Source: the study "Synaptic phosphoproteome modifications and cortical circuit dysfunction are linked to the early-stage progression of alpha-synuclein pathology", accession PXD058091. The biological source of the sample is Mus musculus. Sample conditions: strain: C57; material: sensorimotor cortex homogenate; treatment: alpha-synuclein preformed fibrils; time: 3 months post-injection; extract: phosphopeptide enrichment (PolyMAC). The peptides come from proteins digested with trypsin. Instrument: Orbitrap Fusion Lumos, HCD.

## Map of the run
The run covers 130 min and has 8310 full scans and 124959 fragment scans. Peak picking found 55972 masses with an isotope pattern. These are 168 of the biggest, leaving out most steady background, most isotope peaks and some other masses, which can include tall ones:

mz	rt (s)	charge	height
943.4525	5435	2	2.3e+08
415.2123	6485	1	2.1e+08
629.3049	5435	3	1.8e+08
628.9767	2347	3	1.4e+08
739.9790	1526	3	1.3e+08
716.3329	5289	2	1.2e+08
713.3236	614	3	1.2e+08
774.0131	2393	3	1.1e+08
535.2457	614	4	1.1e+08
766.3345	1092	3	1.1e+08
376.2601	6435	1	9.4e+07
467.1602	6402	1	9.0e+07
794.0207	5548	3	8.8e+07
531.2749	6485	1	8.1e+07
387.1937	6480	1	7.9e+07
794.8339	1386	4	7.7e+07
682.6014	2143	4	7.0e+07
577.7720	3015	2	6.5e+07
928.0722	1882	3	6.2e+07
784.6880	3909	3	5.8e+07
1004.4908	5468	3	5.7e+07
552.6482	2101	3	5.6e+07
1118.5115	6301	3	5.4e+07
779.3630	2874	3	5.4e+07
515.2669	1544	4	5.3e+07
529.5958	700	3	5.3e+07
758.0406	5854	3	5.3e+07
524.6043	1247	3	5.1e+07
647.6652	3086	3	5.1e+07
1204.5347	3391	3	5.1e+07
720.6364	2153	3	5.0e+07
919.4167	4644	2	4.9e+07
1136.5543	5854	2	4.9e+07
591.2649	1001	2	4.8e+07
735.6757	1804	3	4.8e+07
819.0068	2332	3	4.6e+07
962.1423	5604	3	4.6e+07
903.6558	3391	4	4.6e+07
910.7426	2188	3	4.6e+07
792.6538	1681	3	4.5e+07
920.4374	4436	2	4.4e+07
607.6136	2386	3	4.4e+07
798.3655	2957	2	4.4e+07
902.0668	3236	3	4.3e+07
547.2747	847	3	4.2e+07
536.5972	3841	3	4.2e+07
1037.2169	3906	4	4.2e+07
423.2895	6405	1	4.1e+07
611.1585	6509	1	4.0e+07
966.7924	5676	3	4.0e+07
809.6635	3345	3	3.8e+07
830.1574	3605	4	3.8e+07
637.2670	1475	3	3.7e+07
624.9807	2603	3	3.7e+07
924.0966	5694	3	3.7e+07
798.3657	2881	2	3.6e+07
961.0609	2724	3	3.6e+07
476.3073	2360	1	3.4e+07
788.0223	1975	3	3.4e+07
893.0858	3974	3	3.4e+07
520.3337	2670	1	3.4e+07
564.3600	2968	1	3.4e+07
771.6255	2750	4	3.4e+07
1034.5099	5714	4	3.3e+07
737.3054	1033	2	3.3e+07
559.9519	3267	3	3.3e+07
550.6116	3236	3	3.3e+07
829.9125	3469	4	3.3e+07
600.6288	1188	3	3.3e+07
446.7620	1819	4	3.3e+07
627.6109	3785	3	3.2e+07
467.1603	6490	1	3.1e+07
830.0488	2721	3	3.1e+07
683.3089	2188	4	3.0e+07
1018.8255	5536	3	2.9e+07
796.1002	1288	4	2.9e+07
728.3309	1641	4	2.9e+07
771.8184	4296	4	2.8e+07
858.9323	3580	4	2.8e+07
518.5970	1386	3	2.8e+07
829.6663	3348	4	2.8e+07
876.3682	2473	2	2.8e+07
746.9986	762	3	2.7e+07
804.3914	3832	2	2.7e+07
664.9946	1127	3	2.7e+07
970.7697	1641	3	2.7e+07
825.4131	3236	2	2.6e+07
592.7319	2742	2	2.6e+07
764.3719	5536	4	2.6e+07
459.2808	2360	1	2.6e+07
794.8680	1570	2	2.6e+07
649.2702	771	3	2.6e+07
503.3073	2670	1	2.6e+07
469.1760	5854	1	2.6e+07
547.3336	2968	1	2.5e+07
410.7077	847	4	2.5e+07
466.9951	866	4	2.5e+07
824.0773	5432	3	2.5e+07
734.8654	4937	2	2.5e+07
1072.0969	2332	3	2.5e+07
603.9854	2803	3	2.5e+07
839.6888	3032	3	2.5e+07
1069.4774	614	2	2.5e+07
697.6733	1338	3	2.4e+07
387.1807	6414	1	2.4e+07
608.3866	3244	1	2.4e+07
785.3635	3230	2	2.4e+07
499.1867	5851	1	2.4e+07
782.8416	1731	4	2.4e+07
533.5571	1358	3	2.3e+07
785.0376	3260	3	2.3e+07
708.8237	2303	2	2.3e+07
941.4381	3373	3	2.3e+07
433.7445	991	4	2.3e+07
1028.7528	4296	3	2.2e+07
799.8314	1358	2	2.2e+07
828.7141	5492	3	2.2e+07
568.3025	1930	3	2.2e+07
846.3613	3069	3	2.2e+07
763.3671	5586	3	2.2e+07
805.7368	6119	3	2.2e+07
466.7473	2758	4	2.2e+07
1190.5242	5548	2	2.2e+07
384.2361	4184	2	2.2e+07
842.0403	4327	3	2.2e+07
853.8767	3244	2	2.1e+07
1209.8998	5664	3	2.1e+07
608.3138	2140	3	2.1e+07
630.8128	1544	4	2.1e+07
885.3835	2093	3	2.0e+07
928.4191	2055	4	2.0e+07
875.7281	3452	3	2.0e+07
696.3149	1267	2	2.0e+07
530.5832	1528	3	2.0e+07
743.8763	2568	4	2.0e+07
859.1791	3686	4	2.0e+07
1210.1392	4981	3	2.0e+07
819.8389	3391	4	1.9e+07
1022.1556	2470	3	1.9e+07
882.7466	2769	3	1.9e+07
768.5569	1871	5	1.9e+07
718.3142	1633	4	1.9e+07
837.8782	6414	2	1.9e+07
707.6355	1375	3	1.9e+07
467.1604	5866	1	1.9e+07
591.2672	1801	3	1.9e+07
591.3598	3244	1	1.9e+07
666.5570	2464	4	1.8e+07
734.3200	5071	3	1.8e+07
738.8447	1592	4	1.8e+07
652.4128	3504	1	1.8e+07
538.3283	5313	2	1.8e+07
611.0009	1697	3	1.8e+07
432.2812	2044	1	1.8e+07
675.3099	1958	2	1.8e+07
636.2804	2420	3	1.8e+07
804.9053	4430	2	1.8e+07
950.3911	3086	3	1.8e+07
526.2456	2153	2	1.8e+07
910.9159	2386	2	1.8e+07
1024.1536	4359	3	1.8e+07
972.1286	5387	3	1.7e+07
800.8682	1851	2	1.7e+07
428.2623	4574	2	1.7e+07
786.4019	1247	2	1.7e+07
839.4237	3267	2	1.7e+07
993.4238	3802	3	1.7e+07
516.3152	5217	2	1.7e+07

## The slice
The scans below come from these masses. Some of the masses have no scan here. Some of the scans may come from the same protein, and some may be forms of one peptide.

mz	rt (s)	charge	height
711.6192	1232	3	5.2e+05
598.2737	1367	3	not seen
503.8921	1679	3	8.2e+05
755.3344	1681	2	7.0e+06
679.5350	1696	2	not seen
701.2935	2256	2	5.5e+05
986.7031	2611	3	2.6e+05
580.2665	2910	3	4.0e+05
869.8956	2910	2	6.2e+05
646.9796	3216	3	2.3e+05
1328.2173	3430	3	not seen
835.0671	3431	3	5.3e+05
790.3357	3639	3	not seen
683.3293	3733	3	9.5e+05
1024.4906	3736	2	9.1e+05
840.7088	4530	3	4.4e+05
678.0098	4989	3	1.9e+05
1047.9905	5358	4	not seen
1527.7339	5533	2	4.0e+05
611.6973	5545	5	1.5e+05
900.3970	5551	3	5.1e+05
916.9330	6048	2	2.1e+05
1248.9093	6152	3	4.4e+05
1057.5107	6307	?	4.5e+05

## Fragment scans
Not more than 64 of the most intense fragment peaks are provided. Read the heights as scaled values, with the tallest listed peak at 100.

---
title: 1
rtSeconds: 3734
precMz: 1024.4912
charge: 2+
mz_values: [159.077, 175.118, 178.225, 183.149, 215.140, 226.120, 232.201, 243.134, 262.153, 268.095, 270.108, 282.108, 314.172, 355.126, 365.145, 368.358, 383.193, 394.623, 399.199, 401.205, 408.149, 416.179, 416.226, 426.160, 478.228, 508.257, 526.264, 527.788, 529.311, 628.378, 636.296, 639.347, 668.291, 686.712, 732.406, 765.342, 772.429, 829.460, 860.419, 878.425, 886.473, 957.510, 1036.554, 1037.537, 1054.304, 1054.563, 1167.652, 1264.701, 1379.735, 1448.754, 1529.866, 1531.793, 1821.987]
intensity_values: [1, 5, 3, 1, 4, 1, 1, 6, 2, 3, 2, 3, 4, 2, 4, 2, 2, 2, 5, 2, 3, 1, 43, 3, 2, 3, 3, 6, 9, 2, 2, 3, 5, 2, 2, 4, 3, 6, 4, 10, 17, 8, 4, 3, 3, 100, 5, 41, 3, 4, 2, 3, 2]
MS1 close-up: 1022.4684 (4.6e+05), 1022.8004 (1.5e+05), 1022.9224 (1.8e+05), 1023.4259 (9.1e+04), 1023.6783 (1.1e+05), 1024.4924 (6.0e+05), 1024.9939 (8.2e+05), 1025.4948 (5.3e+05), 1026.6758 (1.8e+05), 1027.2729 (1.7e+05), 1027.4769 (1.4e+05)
Fragment matches:
175.12,y1
262.15,y2
416.23,y4
529.31,y5
628.38,y6
772.43,y8
829.46,y9
886.47,y10
957.51,y11
1054.56,y12
527.79,y12 2+
1167.65,y13
1264.70,y14
1379.74,y15
243.13,b2
314.17,b3
401.21,b4
399.20,y4-NH3
1036.55,y12-H2O
1037.54,y12-NH3
1448.75,y16-H3PO4
383.19,b4-H2O
215.14,a2
159.08,AS internal
226.12,PAG internal
First choice: LEASTS(ph)DPLPAGGGSVLPGSR, very likely, 85% or LEAST(ph)SDPLPAGGGSVLPGSR, long shot, 10%
Too few site-determining ions to place the modification firmly.
From: PH and SEC7 domain-containing protein 1 (Psd, Q5DTT2)

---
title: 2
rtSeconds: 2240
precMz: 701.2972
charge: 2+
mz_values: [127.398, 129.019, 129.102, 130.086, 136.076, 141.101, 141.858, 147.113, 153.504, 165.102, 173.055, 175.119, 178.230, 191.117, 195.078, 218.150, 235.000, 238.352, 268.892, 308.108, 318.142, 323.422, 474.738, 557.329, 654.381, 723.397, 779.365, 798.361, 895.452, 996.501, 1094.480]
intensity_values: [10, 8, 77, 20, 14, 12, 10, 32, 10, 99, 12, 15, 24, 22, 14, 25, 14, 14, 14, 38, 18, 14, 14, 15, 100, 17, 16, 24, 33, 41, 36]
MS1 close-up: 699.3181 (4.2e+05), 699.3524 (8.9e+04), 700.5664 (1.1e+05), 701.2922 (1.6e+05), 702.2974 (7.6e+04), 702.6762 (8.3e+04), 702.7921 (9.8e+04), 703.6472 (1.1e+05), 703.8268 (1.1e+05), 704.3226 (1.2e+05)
Fragment matches:
147.11,y1
218.15,y2
557.33,y5
654.38,y6
1094.48,y10
308.11,b2
129.10,y1-H2O
130.09,y1-NH3
723.40,y7-H3PO4
895.45,y9-H3PO4
996.50,y10-H3PO4
173.06,GD internal
First choice: FC(cam)TGDS(ph)PPLEAK, very likely, 90%
From: Ankyrin repeat domain-containing protein SOWAHC (Sowahc, Q8C0J6)

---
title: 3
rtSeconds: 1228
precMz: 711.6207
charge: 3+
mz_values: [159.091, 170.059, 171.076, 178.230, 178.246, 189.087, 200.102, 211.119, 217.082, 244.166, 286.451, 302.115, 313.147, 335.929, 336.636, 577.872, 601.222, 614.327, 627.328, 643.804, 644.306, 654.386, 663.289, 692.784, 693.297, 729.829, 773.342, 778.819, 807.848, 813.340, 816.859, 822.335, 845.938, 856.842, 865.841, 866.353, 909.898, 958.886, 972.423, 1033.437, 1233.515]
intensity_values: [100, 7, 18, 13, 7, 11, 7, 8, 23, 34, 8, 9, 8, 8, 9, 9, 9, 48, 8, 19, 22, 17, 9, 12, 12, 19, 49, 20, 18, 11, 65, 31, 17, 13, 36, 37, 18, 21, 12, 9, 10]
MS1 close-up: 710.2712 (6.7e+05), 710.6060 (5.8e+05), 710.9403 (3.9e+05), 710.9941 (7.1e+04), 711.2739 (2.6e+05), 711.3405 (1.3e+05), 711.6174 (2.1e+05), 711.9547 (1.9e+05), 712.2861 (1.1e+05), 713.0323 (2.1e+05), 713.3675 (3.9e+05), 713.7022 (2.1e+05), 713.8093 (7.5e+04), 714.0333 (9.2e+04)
Fragment matches:
244.17,y2
692.78,y13 2+
778.82,y15 2+
822.34,y16 2+
865.84,y17 2+
958.89,y18 2+
217.08,b2
972.42,y10-H3PO4
643.80,y13-H3PO4 2+
729.83,y15-H3PO4 2+
773.34,y16-H3PO4 2+
813.34,y16-H2O 2+
816.86,y17-H3PO4 2+
856.84,y17-H2O 2+
909.90,y18-H3PO4 2+
189.09,a2
302.12,DW internal
159.09,imm W
644.31,y13-H3PO4 2+ M+1
First choice: TDWSSGDASRPSSDSADS(ph)PK, toss-up, 50% or TDWSSGDASRPSSDS(ph)ADSPK, long shot, 15% or TDWSSGDASRPSS(ph)DSADSPK, long shot, 10% or TDWSSGDASRPS(ph)SDSADSPK, long shot, 10%
Too few site-determining ions to place the modification firmly.
From: Rho guanine nucleotide exchange factor 12 (Arhgef12, F8VQN6)

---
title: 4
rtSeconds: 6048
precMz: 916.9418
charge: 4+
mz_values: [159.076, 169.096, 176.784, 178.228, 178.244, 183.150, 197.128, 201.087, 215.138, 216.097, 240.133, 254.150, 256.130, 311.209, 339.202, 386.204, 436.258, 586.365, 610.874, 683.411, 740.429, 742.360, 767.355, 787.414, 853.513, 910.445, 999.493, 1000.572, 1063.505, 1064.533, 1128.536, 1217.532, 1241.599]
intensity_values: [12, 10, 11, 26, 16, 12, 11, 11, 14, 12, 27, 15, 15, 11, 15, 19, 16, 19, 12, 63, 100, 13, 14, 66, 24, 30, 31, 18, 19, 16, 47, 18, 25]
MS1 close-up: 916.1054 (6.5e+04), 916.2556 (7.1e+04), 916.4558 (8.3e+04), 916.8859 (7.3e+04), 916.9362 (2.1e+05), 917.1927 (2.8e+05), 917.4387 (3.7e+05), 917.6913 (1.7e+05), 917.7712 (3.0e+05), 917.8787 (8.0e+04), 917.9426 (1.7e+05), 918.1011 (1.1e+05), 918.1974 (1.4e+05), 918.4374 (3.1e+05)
Fragment matches:
586.37,y6
683.41,y7
740.43,y8
853.51,y9
1000.57,y10
159.08,b2
386.20,b4
1217.53,b11
254.15,b3-H2O
240.13,PAA internal
256.13,SPA internal
339.20,PAAV internal
436.26,PPAAV internal
First choice: ASLNPFDEDDLSS(ph)PTEGAISPAAVEAFLGPPAAVTK, long shot, 25% or ASLNPFDEDDLSSPTEGAIS(ph)PAAVEAFLGPPAAVTK, long shot, 25%
Too few site-determining ions to place the modification firmly.
From: Rabenosyn-5 (Rbsn, Q80Y56), if the peptide is right

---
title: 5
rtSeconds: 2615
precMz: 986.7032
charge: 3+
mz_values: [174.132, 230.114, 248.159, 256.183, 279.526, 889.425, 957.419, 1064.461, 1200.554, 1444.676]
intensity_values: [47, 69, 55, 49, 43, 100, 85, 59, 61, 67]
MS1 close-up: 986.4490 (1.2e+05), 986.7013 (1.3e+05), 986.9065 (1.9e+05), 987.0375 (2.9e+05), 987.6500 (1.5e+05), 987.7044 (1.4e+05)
Fragment matches:
248.16,y2
1200.55,y10
1444.68,y12
957.42,y16 2+
First choice: YS(ph)DTTDS(ph)DPENEPFDEDQHSQITK, long shot, 10% or YS(ph)DTT(ph)DSDPENEPFDEDQHSQITK, long shot, 10% or YS(ph)DT(ph)TDSDPENEPFDEDQHSQITK, long shot, 10% or YSDT(ph)TDS(ph)DPENEPFDEDQHSQITK, long shot, 5%
Too few site-determining ions to place the modification firmly.
From: Phosphatidylinositol 3,4,5-trisphosphate 3-phosphatase and dual-specificity protein phosphatase PTEN (Pten, Q3UUN5), if the peptide is right

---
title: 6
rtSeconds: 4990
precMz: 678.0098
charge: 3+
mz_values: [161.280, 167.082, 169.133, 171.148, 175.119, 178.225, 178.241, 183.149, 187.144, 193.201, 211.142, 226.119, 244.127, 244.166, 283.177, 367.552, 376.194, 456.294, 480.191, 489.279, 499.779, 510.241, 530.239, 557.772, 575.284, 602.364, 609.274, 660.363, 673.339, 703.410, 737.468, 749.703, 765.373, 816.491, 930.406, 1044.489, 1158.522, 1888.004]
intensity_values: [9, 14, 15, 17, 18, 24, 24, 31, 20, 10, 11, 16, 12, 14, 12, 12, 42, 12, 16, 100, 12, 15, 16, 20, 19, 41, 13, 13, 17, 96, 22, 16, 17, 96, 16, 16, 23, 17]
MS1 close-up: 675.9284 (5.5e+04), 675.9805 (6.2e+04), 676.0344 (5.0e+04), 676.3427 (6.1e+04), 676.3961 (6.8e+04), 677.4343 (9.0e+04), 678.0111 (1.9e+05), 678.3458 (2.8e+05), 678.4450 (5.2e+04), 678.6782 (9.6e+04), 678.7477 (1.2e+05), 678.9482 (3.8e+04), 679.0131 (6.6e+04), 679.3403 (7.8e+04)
Fragment matches:
175.12,y1
376.19,y3
489.28,y4
602.36,y5
703.41,y6
816.49,y7
510.24,b10-H3PO4 2+
226.12,PQ internal
First choice: GTPQT(ph)PKDDPVLTLLSNR, toss-up, 50% or GT(ph)PQTPKDDPVLTLLSNR, long shot, 35%
Too few site-determining ions to place the modification firmly.
From: Metal transporter CNNM1 (Cnnm1, Q0GA42)

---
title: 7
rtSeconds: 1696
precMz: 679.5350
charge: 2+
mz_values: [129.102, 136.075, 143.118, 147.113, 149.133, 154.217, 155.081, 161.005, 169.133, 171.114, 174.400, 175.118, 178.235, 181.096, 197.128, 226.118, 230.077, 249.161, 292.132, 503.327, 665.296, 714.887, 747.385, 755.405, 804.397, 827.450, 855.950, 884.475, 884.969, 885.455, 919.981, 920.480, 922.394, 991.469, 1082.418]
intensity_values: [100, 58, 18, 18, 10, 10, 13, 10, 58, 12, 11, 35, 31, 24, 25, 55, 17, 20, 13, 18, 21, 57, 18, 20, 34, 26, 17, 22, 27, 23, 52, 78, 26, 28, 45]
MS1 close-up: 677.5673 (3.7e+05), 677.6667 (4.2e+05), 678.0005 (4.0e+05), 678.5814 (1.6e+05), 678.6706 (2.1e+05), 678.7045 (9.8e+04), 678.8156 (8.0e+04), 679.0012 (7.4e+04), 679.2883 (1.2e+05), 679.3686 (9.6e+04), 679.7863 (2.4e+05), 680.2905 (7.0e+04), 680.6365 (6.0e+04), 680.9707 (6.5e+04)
Fragment matches: no assignments
First choice: no peptide assigned

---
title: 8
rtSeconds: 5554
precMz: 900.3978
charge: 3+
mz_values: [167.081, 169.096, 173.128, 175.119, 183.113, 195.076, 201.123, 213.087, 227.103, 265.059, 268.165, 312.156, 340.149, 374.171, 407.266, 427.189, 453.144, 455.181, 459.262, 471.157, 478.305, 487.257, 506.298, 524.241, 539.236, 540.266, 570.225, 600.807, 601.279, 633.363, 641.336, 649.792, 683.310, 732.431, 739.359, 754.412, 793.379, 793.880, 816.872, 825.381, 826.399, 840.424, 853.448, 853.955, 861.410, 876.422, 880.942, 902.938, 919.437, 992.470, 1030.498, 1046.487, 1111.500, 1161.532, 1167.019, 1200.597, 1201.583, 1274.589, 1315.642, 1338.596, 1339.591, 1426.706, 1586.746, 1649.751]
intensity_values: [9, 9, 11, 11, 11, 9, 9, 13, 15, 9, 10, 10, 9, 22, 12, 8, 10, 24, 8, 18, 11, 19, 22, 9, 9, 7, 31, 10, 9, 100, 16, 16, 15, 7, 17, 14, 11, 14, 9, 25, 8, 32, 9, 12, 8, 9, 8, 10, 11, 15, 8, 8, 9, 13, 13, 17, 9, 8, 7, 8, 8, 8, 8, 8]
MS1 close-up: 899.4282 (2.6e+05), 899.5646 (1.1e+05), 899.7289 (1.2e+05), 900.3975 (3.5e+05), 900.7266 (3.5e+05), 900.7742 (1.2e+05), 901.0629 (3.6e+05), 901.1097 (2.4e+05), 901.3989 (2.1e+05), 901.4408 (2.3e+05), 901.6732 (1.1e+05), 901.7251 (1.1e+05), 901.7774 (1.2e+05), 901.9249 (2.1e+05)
Fragment matches:
175.12,y1
539.24,y4
739.36,y6
876.42,y7
1338.60,y11
1649.75,y14
825.38,y14 2+
1161.53,y20 2+
1046.49,y9-CH4SO
793.38,y14-CH4SO 2+
816.87,y14-NH3 2+
183.11,b2-H3PO4
793.88,y14-CH4SO 2+ M+1
1339.59,y11 M+1
First choice: S(ph)LPSLEDIDPDVLDSM(ox)HSLGC(cam)FR, toss-up, 60% or SLPS(ph)LEDIDPDVLDSM(ox)HSLGC(cam)FR, long shot, 30%
Too few site-determining ions to place the modification firmly.
From: BR serine/threonine kinase 2 (Brsk2, G3UWV4)

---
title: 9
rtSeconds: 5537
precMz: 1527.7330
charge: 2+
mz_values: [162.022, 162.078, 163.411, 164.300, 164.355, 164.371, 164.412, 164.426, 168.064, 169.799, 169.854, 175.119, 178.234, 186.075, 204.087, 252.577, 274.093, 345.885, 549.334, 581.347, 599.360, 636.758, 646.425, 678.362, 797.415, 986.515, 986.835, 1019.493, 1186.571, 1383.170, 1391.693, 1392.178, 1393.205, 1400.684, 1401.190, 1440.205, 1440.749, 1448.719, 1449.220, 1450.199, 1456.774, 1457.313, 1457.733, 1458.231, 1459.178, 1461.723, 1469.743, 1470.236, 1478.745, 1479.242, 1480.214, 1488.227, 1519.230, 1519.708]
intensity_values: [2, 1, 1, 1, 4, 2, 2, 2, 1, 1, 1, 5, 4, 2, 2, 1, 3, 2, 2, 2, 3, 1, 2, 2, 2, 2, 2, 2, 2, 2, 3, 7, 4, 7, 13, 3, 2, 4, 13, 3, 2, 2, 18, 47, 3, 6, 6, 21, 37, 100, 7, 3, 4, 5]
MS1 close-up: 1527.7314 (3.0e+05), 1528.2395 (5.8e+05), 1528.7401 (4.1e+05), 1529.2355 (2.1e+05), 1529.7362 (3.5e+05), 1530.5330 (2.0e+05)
Fragment matches:
175.12,y1
549.33,y4
678.36,y5
1400.68,y11
599.36,b5
1186.57,b11
581.35,b5-H2O
797.42,b7-H2O
1391.69,b27-H3PO4 2+
1478.75,precursor-H3PO4 2+
1519.23,precursor-NH3 2+
1479.24,precursor-H3PO4 2+ M+1
First choice: RLSLESEGANEGATAAPELS(ph)ALEEAFRR, long shot, 30% or RLSLESEGANEGAT(ph)AAPELSALEEAFRR, long shot, 15% or RLSLES(ph)EGANEGATAAPELSALEEAFRR, long shot, 5%
Too few site-determining ions to place the modification firmly.
From: Tubulin polymerization-promoting protein (Tppp, Q7TQD2), if the peptide is right

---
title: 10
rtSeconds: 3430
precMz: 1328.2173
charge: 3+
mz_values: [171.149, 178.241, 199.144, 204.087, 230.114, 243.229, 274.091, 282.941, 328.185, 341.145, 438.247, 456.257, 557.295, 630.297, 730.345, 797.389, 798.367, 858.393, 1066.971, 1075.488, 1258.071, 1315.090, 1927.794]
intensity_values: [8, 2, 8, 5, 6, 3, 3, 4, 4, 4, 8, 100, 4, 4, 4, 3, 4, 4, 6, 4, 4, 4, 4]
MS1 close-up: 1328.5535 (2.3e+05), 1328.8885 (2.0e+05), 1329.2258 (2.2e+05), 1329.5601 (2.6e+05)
Fragment matches:
456.26,y4
797.39,y7
1075.49,y19 2+
199.14,b2
328.19,b3
557.30,b5
858.39,b7
438.25,y4-H2O
1066.97,y19-NH3 2+
171.15,a2
230.11,TQ internal
First choice: VVETQWDVSSAAS(ph)PES(ph)PEEC(cam)ARPEEPASPEDPPSR, long shot, 15% or VVETQWDVSSAAS(ph)PESPEEC(cam)ARPEEPAS(ph)PEDPPSR, long shot, 10% or VVETQWDVSSAASPES(ph)PEEC(cam)ARPEEPAS(ph)PEDPPSR, long shot, 5% or VVETQWDVS(ph)SAASPES(ph)PEEC(cam)ARPEEPASPEDPPSR, long shot, 5%
Too few site-determining ions to place the modification firmly.
From: Kelch repeat and BTB domain-containing protein 11 (Kbtbd11, Q8BNW9), if the peptide is right

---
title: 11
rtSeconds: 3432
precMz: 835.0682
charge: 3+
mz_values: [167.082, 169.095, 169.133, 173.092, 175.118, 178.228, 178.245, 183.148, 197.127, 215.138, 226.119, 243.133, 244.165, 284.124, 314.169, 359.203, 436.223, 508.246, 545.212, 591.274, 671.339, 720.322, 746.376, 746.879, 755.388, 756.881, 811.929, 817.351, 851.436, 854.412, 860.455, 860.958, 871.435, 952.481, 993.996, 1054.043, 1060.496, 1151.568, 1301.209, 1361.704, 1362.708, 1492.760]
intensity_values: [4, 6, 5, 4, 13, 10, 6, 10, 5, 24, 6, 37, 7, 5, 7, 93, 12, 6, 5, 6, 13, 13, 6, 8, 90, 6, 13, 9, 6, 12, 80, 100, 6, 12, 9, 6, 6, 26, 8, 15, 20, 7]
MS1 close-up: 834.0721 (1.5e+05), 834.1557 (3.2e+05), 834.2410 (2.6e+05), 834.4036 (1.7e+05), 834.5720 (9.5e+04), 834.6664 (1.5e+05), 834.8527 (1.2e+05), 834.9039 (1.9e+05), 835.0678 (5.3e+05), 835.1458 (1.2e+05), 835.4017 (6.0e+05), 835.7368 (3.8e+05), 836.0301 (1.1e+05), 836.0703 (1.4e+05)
Against scan 1, this peptide measures about 455.21 Da heavier. The peaks in common include scan 1's b2, b3 and y1. Moved by the same mass, divided by the ion's charge: scan 1's y4 to 871.44 (y8 here), y12 2+ to 755.39 (y16 2+ here).
Fragment matches:
175.12,y1
359.20,y3
871.44,y8
436.22,y8 2+
671.34,y14 2+
755.39,y16 2+
811.93,y17 2+
860.46,y18 2+
243.13,b2
314.17,b3
854.41,y8-NH3
746.38,y16-H2O 2+
746.88,y16-NH3 2+
952.48,y20-H3PO4 2+
215.14,a2
169.10,PA internal
226.12,PAG internal
860.96,y18 2+ M+1
First choice: LEASTS(ph)DPLPAGGGSVLPGSRDPSR, likely, 80% or LEAS(ph)TSDPLPAGGGSVLPGSRDPSR, long shot, 5%
Too few site-determining ions to place the modification firmly.
From: PH and SEC7 domain-containing protein 1 (Psd, Q5DTT2)

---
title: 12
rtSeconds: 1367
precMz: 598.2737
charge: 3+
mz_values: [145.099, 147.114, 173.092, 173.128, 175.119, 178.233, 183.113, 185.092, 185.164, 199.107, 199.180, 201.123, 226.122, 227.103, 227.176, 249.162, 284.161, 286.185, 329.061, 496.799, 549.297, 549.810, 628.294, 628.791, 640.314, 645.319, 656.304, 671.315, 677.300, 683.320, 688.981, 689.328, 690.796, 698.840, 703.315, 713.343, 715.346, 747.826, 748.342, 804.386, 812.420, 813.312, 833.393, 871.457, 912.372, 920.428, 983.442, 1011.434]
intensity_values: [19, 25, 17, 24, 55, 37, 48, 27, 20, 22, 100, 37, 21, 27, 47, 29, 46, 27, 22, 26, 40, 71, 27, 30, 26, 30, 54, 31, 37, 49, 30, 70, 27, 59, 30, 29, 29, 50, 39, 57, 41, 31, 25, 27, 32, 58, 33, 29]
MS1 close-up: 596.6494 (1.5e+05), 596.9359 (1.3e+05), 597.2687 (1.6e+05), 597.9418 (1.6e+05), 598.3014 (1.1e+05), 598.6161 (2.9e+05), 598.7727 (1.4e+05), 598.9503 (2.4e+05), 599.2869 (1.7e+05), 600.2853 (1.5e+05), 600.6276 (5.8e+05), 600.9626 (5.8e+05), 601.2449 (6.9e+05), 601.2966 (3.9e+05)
Fragment matches: no assignments
First choice: not identified

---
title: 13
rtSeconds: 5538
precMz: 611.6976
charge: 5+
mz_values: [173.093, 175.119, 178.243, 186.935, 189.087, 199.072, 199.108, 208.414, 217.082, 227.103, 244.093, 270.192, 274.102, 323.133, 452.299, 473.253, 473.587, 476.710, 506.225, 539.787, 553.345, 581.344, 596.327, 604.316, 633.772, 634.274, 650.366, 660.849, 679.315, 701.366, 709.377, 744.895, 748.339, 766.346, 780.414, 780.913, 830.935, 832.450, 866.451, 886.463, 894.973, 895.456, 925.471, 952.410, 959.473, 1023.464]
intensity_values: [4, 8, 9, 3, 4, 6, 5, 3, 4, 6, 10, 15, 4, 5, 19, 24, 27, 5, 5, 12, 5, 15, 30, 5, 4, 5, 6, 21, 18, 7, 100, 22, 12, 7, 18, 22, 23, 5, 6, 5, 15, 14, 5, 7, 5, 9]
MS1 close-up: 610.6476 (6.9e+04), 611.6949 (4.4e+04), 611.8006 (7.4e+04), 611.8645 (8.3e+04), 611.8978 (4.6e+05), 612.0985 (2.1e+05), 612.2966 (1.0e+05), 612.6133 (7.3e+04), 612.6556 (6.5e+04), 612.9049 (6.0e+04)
Fragment matches:
175.12,y1
539.79,y9 2+
596.33,y10 2+
660.85,y11 2+
709.38,y12 2+
473.25,y12 3+
744.90,y13 2+
780.41,y14 2+
830.94,y15 2+
866.45,y16 2+
894.97,y17 2+
959.47,y18 2+
270.19,b2
679.32,b5
766.35,b6
952.41,b8
476.71,b8 2+
1023.46,b9
633.77,b11 2+
886.46,y17-NH3 2+
452.30,b4-H3PO4
581.34,b5-H3PO4
925.47,b9-H3PO4
173.09,AT internal
189.09,ES-CO internal
199.07,ES-H2O internal
199.11,PE-CO internal
217.08,ES internal
227.10,PE internal
244.09,NE internal
274.10,SEG internal
473.59,y12 3+ M+1
634.27,b11 2+ M+1
780.91,y14 2+ M+1
First choice: RLS(ph)LESEGANEGATAAPELSALEEAFRR, near certain, 99%
From: Tubulin polymerization-promoting protein (Tppp, Q7TQD2)

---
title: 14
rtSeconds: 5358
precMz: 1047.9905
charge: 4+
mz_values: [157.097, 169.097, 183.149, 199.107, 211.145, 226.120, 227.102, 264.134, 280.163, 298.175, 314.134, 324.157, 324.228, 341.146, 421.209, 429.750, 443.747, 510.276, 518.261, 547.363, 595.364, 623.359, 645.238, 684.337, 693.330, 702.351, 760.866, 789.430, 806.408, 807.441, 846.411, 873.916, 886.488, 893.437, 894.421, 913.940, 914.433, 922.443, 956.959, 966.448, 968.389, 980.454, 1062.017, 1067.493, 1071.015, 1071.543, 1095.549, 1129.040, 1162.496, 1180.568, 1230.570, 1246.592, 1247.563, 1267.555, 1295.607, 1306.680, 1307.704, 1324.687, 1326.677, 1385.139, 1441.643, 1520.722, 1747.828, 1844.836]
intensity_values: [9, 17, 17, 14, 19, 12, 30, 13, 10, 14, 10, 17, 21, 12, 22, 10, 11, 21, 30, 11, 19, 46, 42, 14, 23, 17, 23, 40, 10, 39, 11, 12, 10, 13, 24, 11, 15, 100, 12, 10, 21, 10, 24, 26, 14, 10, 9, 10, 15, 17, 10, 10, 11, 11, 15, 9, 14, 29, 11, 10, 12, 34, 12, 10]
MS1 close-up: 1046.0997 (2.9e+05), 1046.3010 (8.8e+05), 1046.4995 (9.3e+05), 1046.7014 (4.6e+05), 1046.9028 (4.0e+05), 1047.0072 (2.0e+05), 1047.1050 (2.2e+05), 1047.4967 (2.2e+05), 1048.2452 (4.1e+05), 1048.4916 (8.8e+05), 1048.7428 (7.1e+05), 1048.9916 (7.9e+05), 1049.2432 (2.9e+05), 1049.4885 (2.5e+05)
Fragment matches:
693.33,y5
806.41,y6
893.44,y7
980.45,y8
1067.49,y9
1180.57,y10
1295.61,y11
1520.72,y13
760.87,y13 2+
873.92,y15 2+
922.44,y16 2+
169.10,b2
510.28,b5
623.36,b6
807.44,b8
1324.69,b13
913.94,y16-NH3 2+
956.96,y17-H3PO4 2+
1062.02,y19-H3PO4 2+
1267.56,y22-H2O 2+
789.43,b8-H2O
886.49,b9-H2O
1306.68,b13-H2O
595.36,a6
183.15,PL-CO internal
199.11,PE-CO internal
211.15,PL internal
226.12,PQ internal
227.10,PE internal
280.16,LPS-H2O internal
298.18,LPS internal
314.13,PES internal
324.16,PPE internal
324.23,PLL internal
341.15,PQD internal
421.21,PPPE internal
518.26,PPPPE internal
645.24,PESSED internal
First choice: APMPLLPSPPPPEPESSEDPIS(ph)PPEPQDLSSSIC(cam)KEEK, likely, 75% or APMPLLPS(ph)PPPPEPESSEDPISPPEPQDLSSSIC(cam)KEEK, long shot, 5%
Too few site-determining ions to place the modification firmly.
From: Methyl-CpG-binding protein 2 (Mecp2, Q9Z2D6), if the peptide is right

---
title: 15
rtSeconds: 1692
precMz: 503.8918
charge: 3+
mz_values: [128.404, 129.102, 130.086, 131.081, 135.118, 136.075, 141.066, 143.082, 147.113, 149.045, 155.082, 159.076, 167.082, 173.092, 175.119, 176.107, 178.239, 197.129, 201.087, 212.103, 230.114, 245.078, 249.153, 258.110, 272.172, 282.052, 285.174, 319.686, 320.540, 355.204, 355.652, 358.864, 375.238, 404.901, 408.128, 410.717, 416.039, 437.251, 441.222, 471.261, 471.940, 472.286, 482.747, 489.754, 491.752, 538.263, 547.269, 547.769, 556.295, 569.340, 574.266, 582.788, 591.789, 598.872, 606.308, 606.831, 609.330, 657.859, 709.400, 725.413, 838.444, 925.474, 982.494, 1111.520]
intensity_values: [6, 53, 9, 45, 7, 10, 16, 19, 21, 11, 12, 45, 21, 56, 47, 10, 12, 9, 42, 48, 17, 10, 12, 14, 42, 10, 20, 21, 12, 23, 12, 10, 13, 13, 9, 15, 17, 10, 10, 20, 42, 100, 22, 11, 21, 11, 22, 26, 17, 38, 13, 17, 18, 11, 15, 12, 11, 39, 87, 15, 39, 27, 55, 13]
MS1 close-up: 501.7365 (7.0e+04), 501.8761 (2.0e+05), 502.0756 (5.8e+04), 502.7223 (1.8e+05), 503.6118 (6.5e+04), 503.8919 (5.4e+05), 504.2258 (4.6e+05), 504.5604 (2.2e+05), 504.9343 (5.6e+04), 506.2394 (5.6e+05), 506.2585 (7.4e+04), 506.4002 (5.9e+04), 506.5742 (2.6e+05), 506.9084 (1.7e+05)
Fragment matches:
175.12,y1
375.24,y3
472.29,y4
569.34,y5
285.17,y5 2+
159.08,b2
230.11,b3
319.69,y6-H3PO4 2+
709.40,y7-H3PO4
355.20,y7-H3PO4 2+
838.44,y8-H3PO4
925.47,y9-H3PO4
982.49,y10-H3PO4
491.75,y10-H3PO4 2+
591.79,y12-H3PO4 2+
141.07,b2-H2O
212.10,b3-H2O
131.08,a2
143.08,AA internal
173.09,AE-CO internal
201.09,AE internal
258.11,AEG internal
First choice: ASAAEGSEAS(ph)PPSLR, near certain, 99%
From: Kelch repeat and BTB domain-containing protein 11 (Kbtbd11, Q8BNW9)

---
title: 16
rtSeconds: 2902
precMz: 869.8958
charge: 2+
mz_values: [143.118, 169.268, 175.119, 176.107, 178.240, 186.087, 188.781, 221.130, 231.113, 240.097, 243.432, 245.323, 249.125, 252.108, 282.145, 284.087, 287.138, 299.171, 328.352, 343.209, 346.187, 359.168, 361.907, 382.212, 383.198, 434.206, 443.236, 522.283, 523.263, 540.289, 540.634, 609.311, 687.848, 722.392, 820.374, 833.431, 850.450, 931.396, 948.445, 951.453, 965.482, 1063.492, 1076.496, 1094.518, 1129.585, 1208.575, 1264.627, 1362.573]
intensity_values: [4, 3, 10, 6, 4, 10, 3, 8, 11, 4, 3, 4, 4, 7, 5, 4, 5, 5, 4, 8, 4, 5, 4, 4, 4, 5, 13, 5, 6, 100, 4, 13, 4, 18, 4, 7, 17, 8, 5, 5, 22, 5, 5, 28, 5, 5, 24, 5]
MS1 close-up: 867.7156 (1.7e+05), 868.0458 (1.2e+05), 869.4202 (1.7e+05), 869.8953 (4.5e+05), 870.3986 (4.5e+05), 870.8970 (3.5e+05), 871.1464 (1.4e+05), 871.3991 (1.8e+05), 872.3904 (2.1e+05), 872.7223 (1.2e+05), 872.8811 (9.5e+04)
Fragment matches:
175.12,y1
346.19,y3
443.24,y4
540.29,y5
820.37,y7
948.45,y8
249.13,b2
434.21,b4
523.26,y5-NH3
609.31,y6-H3PO4
722.39,y7-H3PO4
850.45,y8-H3PO4
931.40,y8-NH3
965.48,y9-H3PO4
1094.52,y10-H3PO4
1264.63,y12-H3PO4
231.11,b2-H2O
359.17,b3-H2O
221.13,a2
186.09,QG internal
287.14,TQG internal
299.17,QGL internal
First choice: FTQGLEDQLS(ph)PPGNR, near certain, 99%
From: Double zinc ribbon and ankyrin repeat-containing protein 1 (Dzank1, Q8C008)

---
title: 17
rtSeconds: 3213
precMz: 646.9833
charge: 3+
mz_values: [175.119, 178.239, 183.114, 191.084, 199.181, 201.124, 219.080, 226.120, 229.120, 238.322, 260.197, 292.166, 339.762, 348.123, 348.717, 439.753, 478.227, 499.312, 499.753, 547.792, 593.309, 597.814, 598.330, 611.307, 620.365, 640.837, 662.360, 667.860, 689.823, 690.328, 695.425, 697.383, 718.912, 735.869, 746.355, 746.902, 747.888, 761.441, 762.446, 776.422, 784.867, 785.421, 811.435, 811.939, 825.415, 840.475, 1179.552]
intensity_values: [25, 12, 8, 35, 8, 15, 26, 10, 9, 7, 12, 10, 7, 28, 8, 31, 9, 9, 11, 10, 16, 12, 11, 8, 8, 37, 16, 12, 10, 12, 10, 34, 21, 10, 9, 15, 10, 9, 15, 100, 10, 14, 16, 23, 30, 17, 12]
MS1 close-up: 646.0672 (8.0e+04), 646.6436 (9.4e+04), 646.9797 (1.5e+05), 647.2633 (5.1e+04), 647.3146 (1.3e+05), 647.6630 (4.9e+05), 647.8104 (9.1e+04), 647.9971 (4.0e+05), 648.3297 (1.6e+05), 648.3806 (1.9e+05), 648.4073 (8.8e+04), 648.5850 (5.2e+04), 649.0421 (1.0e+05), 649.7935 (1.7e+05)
Fragment matches:
175.12,y1
499.31,y4
695.43,y6
689.82,y13 2+
746.36,y14 2+
219.08,b2
348.12,b3
439.75,y9-H3PO4 2+
547.79,y11-H3PO4 2+
640.84,y13-H3PO4 2+
697.38,y14-H3PO4 2+
746.90,y15-H3PO4 2+
811.44,y16-H3PO4 2+
191.08,a2
690.33,y13 2+ M+1
811.94,y16-H3PO4 2+ M+1
First choice: SMEVLSVTDGGS(ph)PVPARR at M+1, very likely, 90%
From: BR serine/threonine kinase 2 (Brsk2, G3UWV4)

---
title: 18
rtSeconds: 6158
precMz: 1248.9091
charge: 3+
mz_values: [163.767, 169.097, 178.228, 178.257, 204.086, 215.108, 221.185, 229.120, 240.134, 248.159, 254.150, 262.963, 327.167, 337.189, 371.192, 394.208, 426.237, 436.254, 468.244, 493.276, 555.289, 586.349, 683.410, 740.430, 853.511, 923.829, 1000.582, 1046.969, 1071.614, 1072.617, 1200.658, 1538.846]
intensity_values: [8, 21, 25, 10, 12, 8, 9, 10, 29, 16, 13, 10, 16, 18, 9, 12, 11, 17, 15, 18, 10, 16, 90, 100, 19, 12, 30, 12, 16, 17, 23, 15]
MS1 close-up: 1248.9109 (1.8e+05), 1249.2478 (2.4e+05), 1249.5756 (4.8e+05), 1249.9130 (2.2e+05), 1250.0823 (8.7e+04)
Fragment matches:
248.16,y2
586.35,y6
683.41,y7
740.43,y8
853.51,y9
1000.58,y10
1071.61,y11
1200.66,y12
1538.85,y16
254.15,b3-H2O
169.10,PA internal
240.13,PAA internal
337.19,PPAA internal
371.19,EGAI internal
436.25,PPAAV internal
468.24,PAAVE internal
1072.62,y11 M+1
First choice: ASLNPFDEDDLSS(ph)PTEGAIS(ph)PAAVEAFLGPPAAVTK, toss-up, 40% or ASLNPFDEDDLS(ph)SPTEGAIS(ph)PAAVEAFLGPPAAVTK, long shot, 10% or ASLNPFDEDDLS(ph)S(ph)PTEGAISPAAVEAFLGPPAAVTK, long shot, 10% or AS(ph)LNPFDEDDLSSPTEGAIS(ph)PAAVEAFLGPPAAVTK, long shot, 10%
Too few site-determining ions to place the modification firmly.
From: Rabenosyn-5 (Rbsn, Q80Y56), if the peptide is right

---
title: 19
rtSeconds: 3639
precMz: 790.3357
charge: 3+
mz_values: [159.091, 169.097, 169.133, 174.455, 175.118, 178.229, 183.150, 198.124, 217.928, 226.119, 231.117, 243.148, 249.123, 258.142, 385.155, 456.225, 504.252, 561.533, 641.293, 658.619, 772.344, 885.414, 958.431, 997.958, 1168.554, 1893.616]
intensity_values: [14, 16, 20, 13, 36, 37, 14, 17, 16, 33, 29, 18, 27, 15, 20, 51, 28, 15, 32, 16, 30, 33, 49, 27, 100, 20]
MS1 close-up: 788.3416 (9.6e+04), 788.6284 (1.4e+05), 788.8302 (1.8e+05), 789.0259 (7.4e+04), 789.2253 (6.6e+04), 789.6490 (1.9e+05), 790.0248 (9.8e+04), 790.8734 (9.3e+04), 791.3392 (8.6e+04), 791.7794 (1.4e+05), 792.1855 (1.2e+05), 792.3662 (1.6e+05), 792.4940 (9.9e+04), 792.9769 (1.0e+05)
Fragment matches:
175.12,y1
641.29,y5
772.34,y6
958.43,y7
1168.55,y9
885.41,y14 2+
997.96,y17-H3PO4 2+
249.12,a2
159.09,imm W
First choice: EFGS(ph)VDDENKPIWMHAEER, very likely, 90%
From: Kinesin light chain 1 (Klc1, O88447)

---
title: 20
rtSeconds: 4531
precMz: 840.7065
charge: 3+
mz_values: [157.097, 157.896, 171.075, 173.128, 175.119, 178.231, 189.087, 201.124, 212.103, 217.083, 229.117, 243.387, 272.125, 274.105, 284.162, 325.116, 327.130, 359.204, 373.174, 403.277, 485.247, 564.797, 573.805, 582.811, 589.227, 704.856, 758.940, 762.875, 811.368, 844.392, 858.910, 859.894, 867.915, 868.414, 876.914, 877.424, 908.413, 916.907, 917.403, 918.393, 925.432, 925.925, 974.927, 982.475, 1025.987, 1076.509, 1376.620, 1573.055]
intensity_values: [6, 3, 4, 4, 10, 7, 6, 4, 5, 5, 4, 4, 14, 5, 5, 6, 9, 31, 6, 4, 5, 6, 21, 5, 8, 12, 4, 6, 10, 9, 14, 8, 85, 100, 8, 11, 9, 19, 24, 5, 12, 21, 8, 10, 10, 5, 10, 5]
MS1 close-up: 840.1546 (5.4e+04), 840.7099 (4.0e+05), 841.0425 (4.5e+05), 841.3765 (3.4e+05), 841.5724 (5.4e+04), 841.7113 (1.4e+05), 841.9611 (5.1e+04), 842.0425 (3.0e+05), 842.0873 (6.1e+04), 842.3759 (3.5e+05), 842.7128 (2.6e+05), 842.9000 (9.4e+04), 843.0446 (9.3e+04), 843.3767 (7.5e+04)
Fragment matches:
175.12,y1
359.20,y3
811.37,y14 2+
916.91,y16 2+
157.10,b2
272.13,b3
373.17,b4
485.25,y5-H3PO4
573.81,y11-H3PO4 2+
704.86,y13-H3PO4 2+
867.92,y16-H3PO4 2+
925.43,y17-H3PO4 2+
274.11,GDT internal
327.13,DPN internal
589.23,PNDFD internal
868.41,y16-H3PO4 2+ M+1
917.40,y16 2+ M+1
First choice: VGDTSLDPNDFDFTVTGRGS(ph)PSR, very likely, 90%
From: Methyl-CpG-binding protein 2 (Mecp2, Q9Z2D6)

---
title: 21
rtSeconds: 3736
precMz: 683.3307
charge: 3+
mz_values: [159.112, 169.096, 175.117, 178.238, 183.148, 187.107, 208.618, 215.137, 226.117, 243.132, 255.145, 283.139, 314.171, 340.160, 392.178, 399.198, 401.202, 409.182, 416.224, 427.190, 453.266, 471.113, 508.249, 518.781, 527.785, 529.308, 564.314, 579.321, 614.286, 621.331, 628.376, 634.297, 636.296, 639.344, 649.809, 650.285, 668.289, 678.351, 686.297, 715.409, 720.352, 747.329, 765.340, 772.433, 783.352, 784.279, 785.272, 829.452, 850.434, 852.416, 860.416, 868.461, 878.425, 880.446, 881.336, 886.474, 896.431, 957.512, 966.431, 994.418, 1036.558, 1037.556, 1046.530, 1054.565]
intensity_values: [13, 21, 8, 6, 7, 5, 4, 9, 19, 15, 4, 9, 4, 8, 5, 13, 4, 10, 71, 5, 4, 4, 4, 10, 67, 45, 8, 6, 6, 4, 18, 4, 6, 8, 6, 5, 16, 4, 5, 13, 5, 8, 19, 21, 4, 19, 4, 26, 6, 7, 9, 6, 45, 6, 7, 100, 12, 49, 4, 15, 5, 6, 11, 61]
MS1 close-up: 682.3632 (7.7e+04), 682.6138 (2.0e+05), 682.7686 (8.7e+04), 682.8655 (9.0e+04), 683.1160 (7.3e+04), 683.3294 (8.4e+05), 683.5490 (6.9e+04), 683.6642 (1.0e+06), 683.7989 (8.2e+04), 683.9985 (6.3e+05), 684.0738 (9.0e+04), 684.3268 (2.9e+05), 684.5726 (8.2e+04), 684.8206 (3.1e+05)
The same neutral mass as scan 1, at another charge and at about the same time. Recurring here: that scan's y5, y6, y8, y9, y10, y11, y12 and y12 2+.
Fragment matches:
175.12,y1
416.22,y4
208.62,y4 2+
529.31,y5
628.38,y6
715.41,y7
772.43,y8
829.45,y9
886.47,y10
957.51,y11
1054.57,y12
527.79,y12 2+
243.13,b2
314.17,b3
401.20,b4
784.28,b7
881.34,b8
994.42,b9
399.20,y4-NH3
868.46,y10-H2O
1036.56,y12-H2O
518.78,y12-H2O 2+
686.30,b7-H3PO4
783.35,b8-H3PO4
896.43,b9-H3PO4
215.14,a2
159.11,SV-CO internal
169.10,PA internal
187.11,SV internal
226.12,PAG internal
283.14,PAGG internal
340.16,PAGGG internal
471.11,STS(ph)D internal
1037.56,y12-H2O M+1
First choice: LEASTS(ph)DPLPAGGGSVLPGSR, toss-up, 55% or LEAST(ph)SDPLPAGGGSVLPGSR, long shot, 35% or LEAS(ph)TSDPLPAGGGSVLPGSR, long shot, 10%
Too few site-determining ions to place the modification firmly.
From: PH and SEC7 domain-containing protein 1 (Psd, Q5DTT2)

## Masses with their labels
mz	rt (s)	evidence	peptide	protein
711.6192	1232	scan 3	TDWSSGDASRPSSDSADS(ph)PK (site uncertain)	Arhgef12
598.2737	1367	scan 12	unknown	-
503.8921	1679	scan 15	ASAAEGSEAS(ph)PPSLR	Kbtbd11
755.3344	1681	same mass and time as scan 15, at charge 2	ASAAEGSEAS(ph)PPSLR	Kbtbd11
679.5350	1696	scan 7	unknown	-
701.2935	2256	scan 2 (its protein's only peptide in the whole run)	FC(cam)TGDS(ph)PPLEAK	Sowahc (rests on one peptide)
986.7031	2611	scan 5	YS(ph)DTTDS(ph)DPENEPFDEDQHSQITK (only a guess)	Pten, if the peptide is right
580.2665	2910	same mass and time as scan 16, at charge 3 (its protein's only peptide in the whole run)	FTQGLEDQLS(ph)PPGNR	Dzank1 (rests on one peptide)
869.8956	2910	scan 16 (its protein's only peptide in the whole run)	FTQGLEDQLS(ph)PPGNR	Dzank1 (rests on one peptide)
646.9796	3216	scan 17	SMEVLSVTDGGS(ph)PVPARR at M+1	Brsk2
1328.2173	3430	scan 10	VVETQWDVSSAAS(ph)PES(ph)PEEC(cam)ARPEEPASPEDPPSR (only a guess)	Kbtbd11, if the peptide is right
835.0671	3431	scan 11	LEASTS(ph)DPLPAGGGSVLPGSRDPSR (site uncertain)	Psd
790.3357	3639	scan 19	EFGS(ph)VDDENKPIWMHAEER	Klc1
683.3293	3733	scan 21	LEASTS(ph)DPLPAGGGSVLPGSR (site uncertain)	Psd
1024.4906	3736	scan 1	LEASTS(ph)DPLPAGGGSVLPGSR (site uncertain)	Psd
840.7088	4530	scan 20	VGDTSLDPNDFDFTVTGRGS(ph)PSR	Mecp2
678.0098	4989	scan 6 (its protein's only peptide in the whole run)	GTPQT(ph)PKDDPVLTLLSNR (site uncertain)	Cnnm1 (rests on one peptide)
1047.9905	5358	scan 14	APMPLLPSPPPPEPESSEDPIS(ph)PPEPQDLSSSIC(cam)KEEK (uncertain)	Mecp2, if the peptide is right
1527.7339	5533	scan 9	RLSLESEGANEGATAAPELS(ph)ALEEAFRR (only a guess)	Tppp, if the peptide is right
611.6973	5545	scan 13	RLS(ph)LESEGANEGATAAPELSALEEAFRR	Tppp
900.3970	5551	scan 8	S(ph)LPSLEDIDPDVLDSM(ox)HSLGC(cam)FR (site uncertain)	Brsk2
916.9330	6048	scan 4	ASLNPFDEDDLSS(ph)PTEGAISPAAVEAFLGPPAAVTK (only a guess)	Rbsn, if the peptide is right
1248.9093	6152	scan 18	ASLNPFDEDDLSS(ph)PTEGAIS(ph)PAAVEAFLGPPAAVTK (only a guess)	Rbsn, if the peptide is right
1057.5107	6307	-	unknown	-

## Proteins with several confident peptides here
- Scans 1, 11 and 21: 2 peptides of PH and SEC7 domain-containing protein 1 (Psd, Q5DTT2). These scans cover residues 151-175 of its 1024 residues.
- Scans 8 and 17: 2 peptides of BR serine/threonine kinase 2 (Brsk2, G3UWV4). These scans cover residues 292-314 and 383-400 of its 697 residues.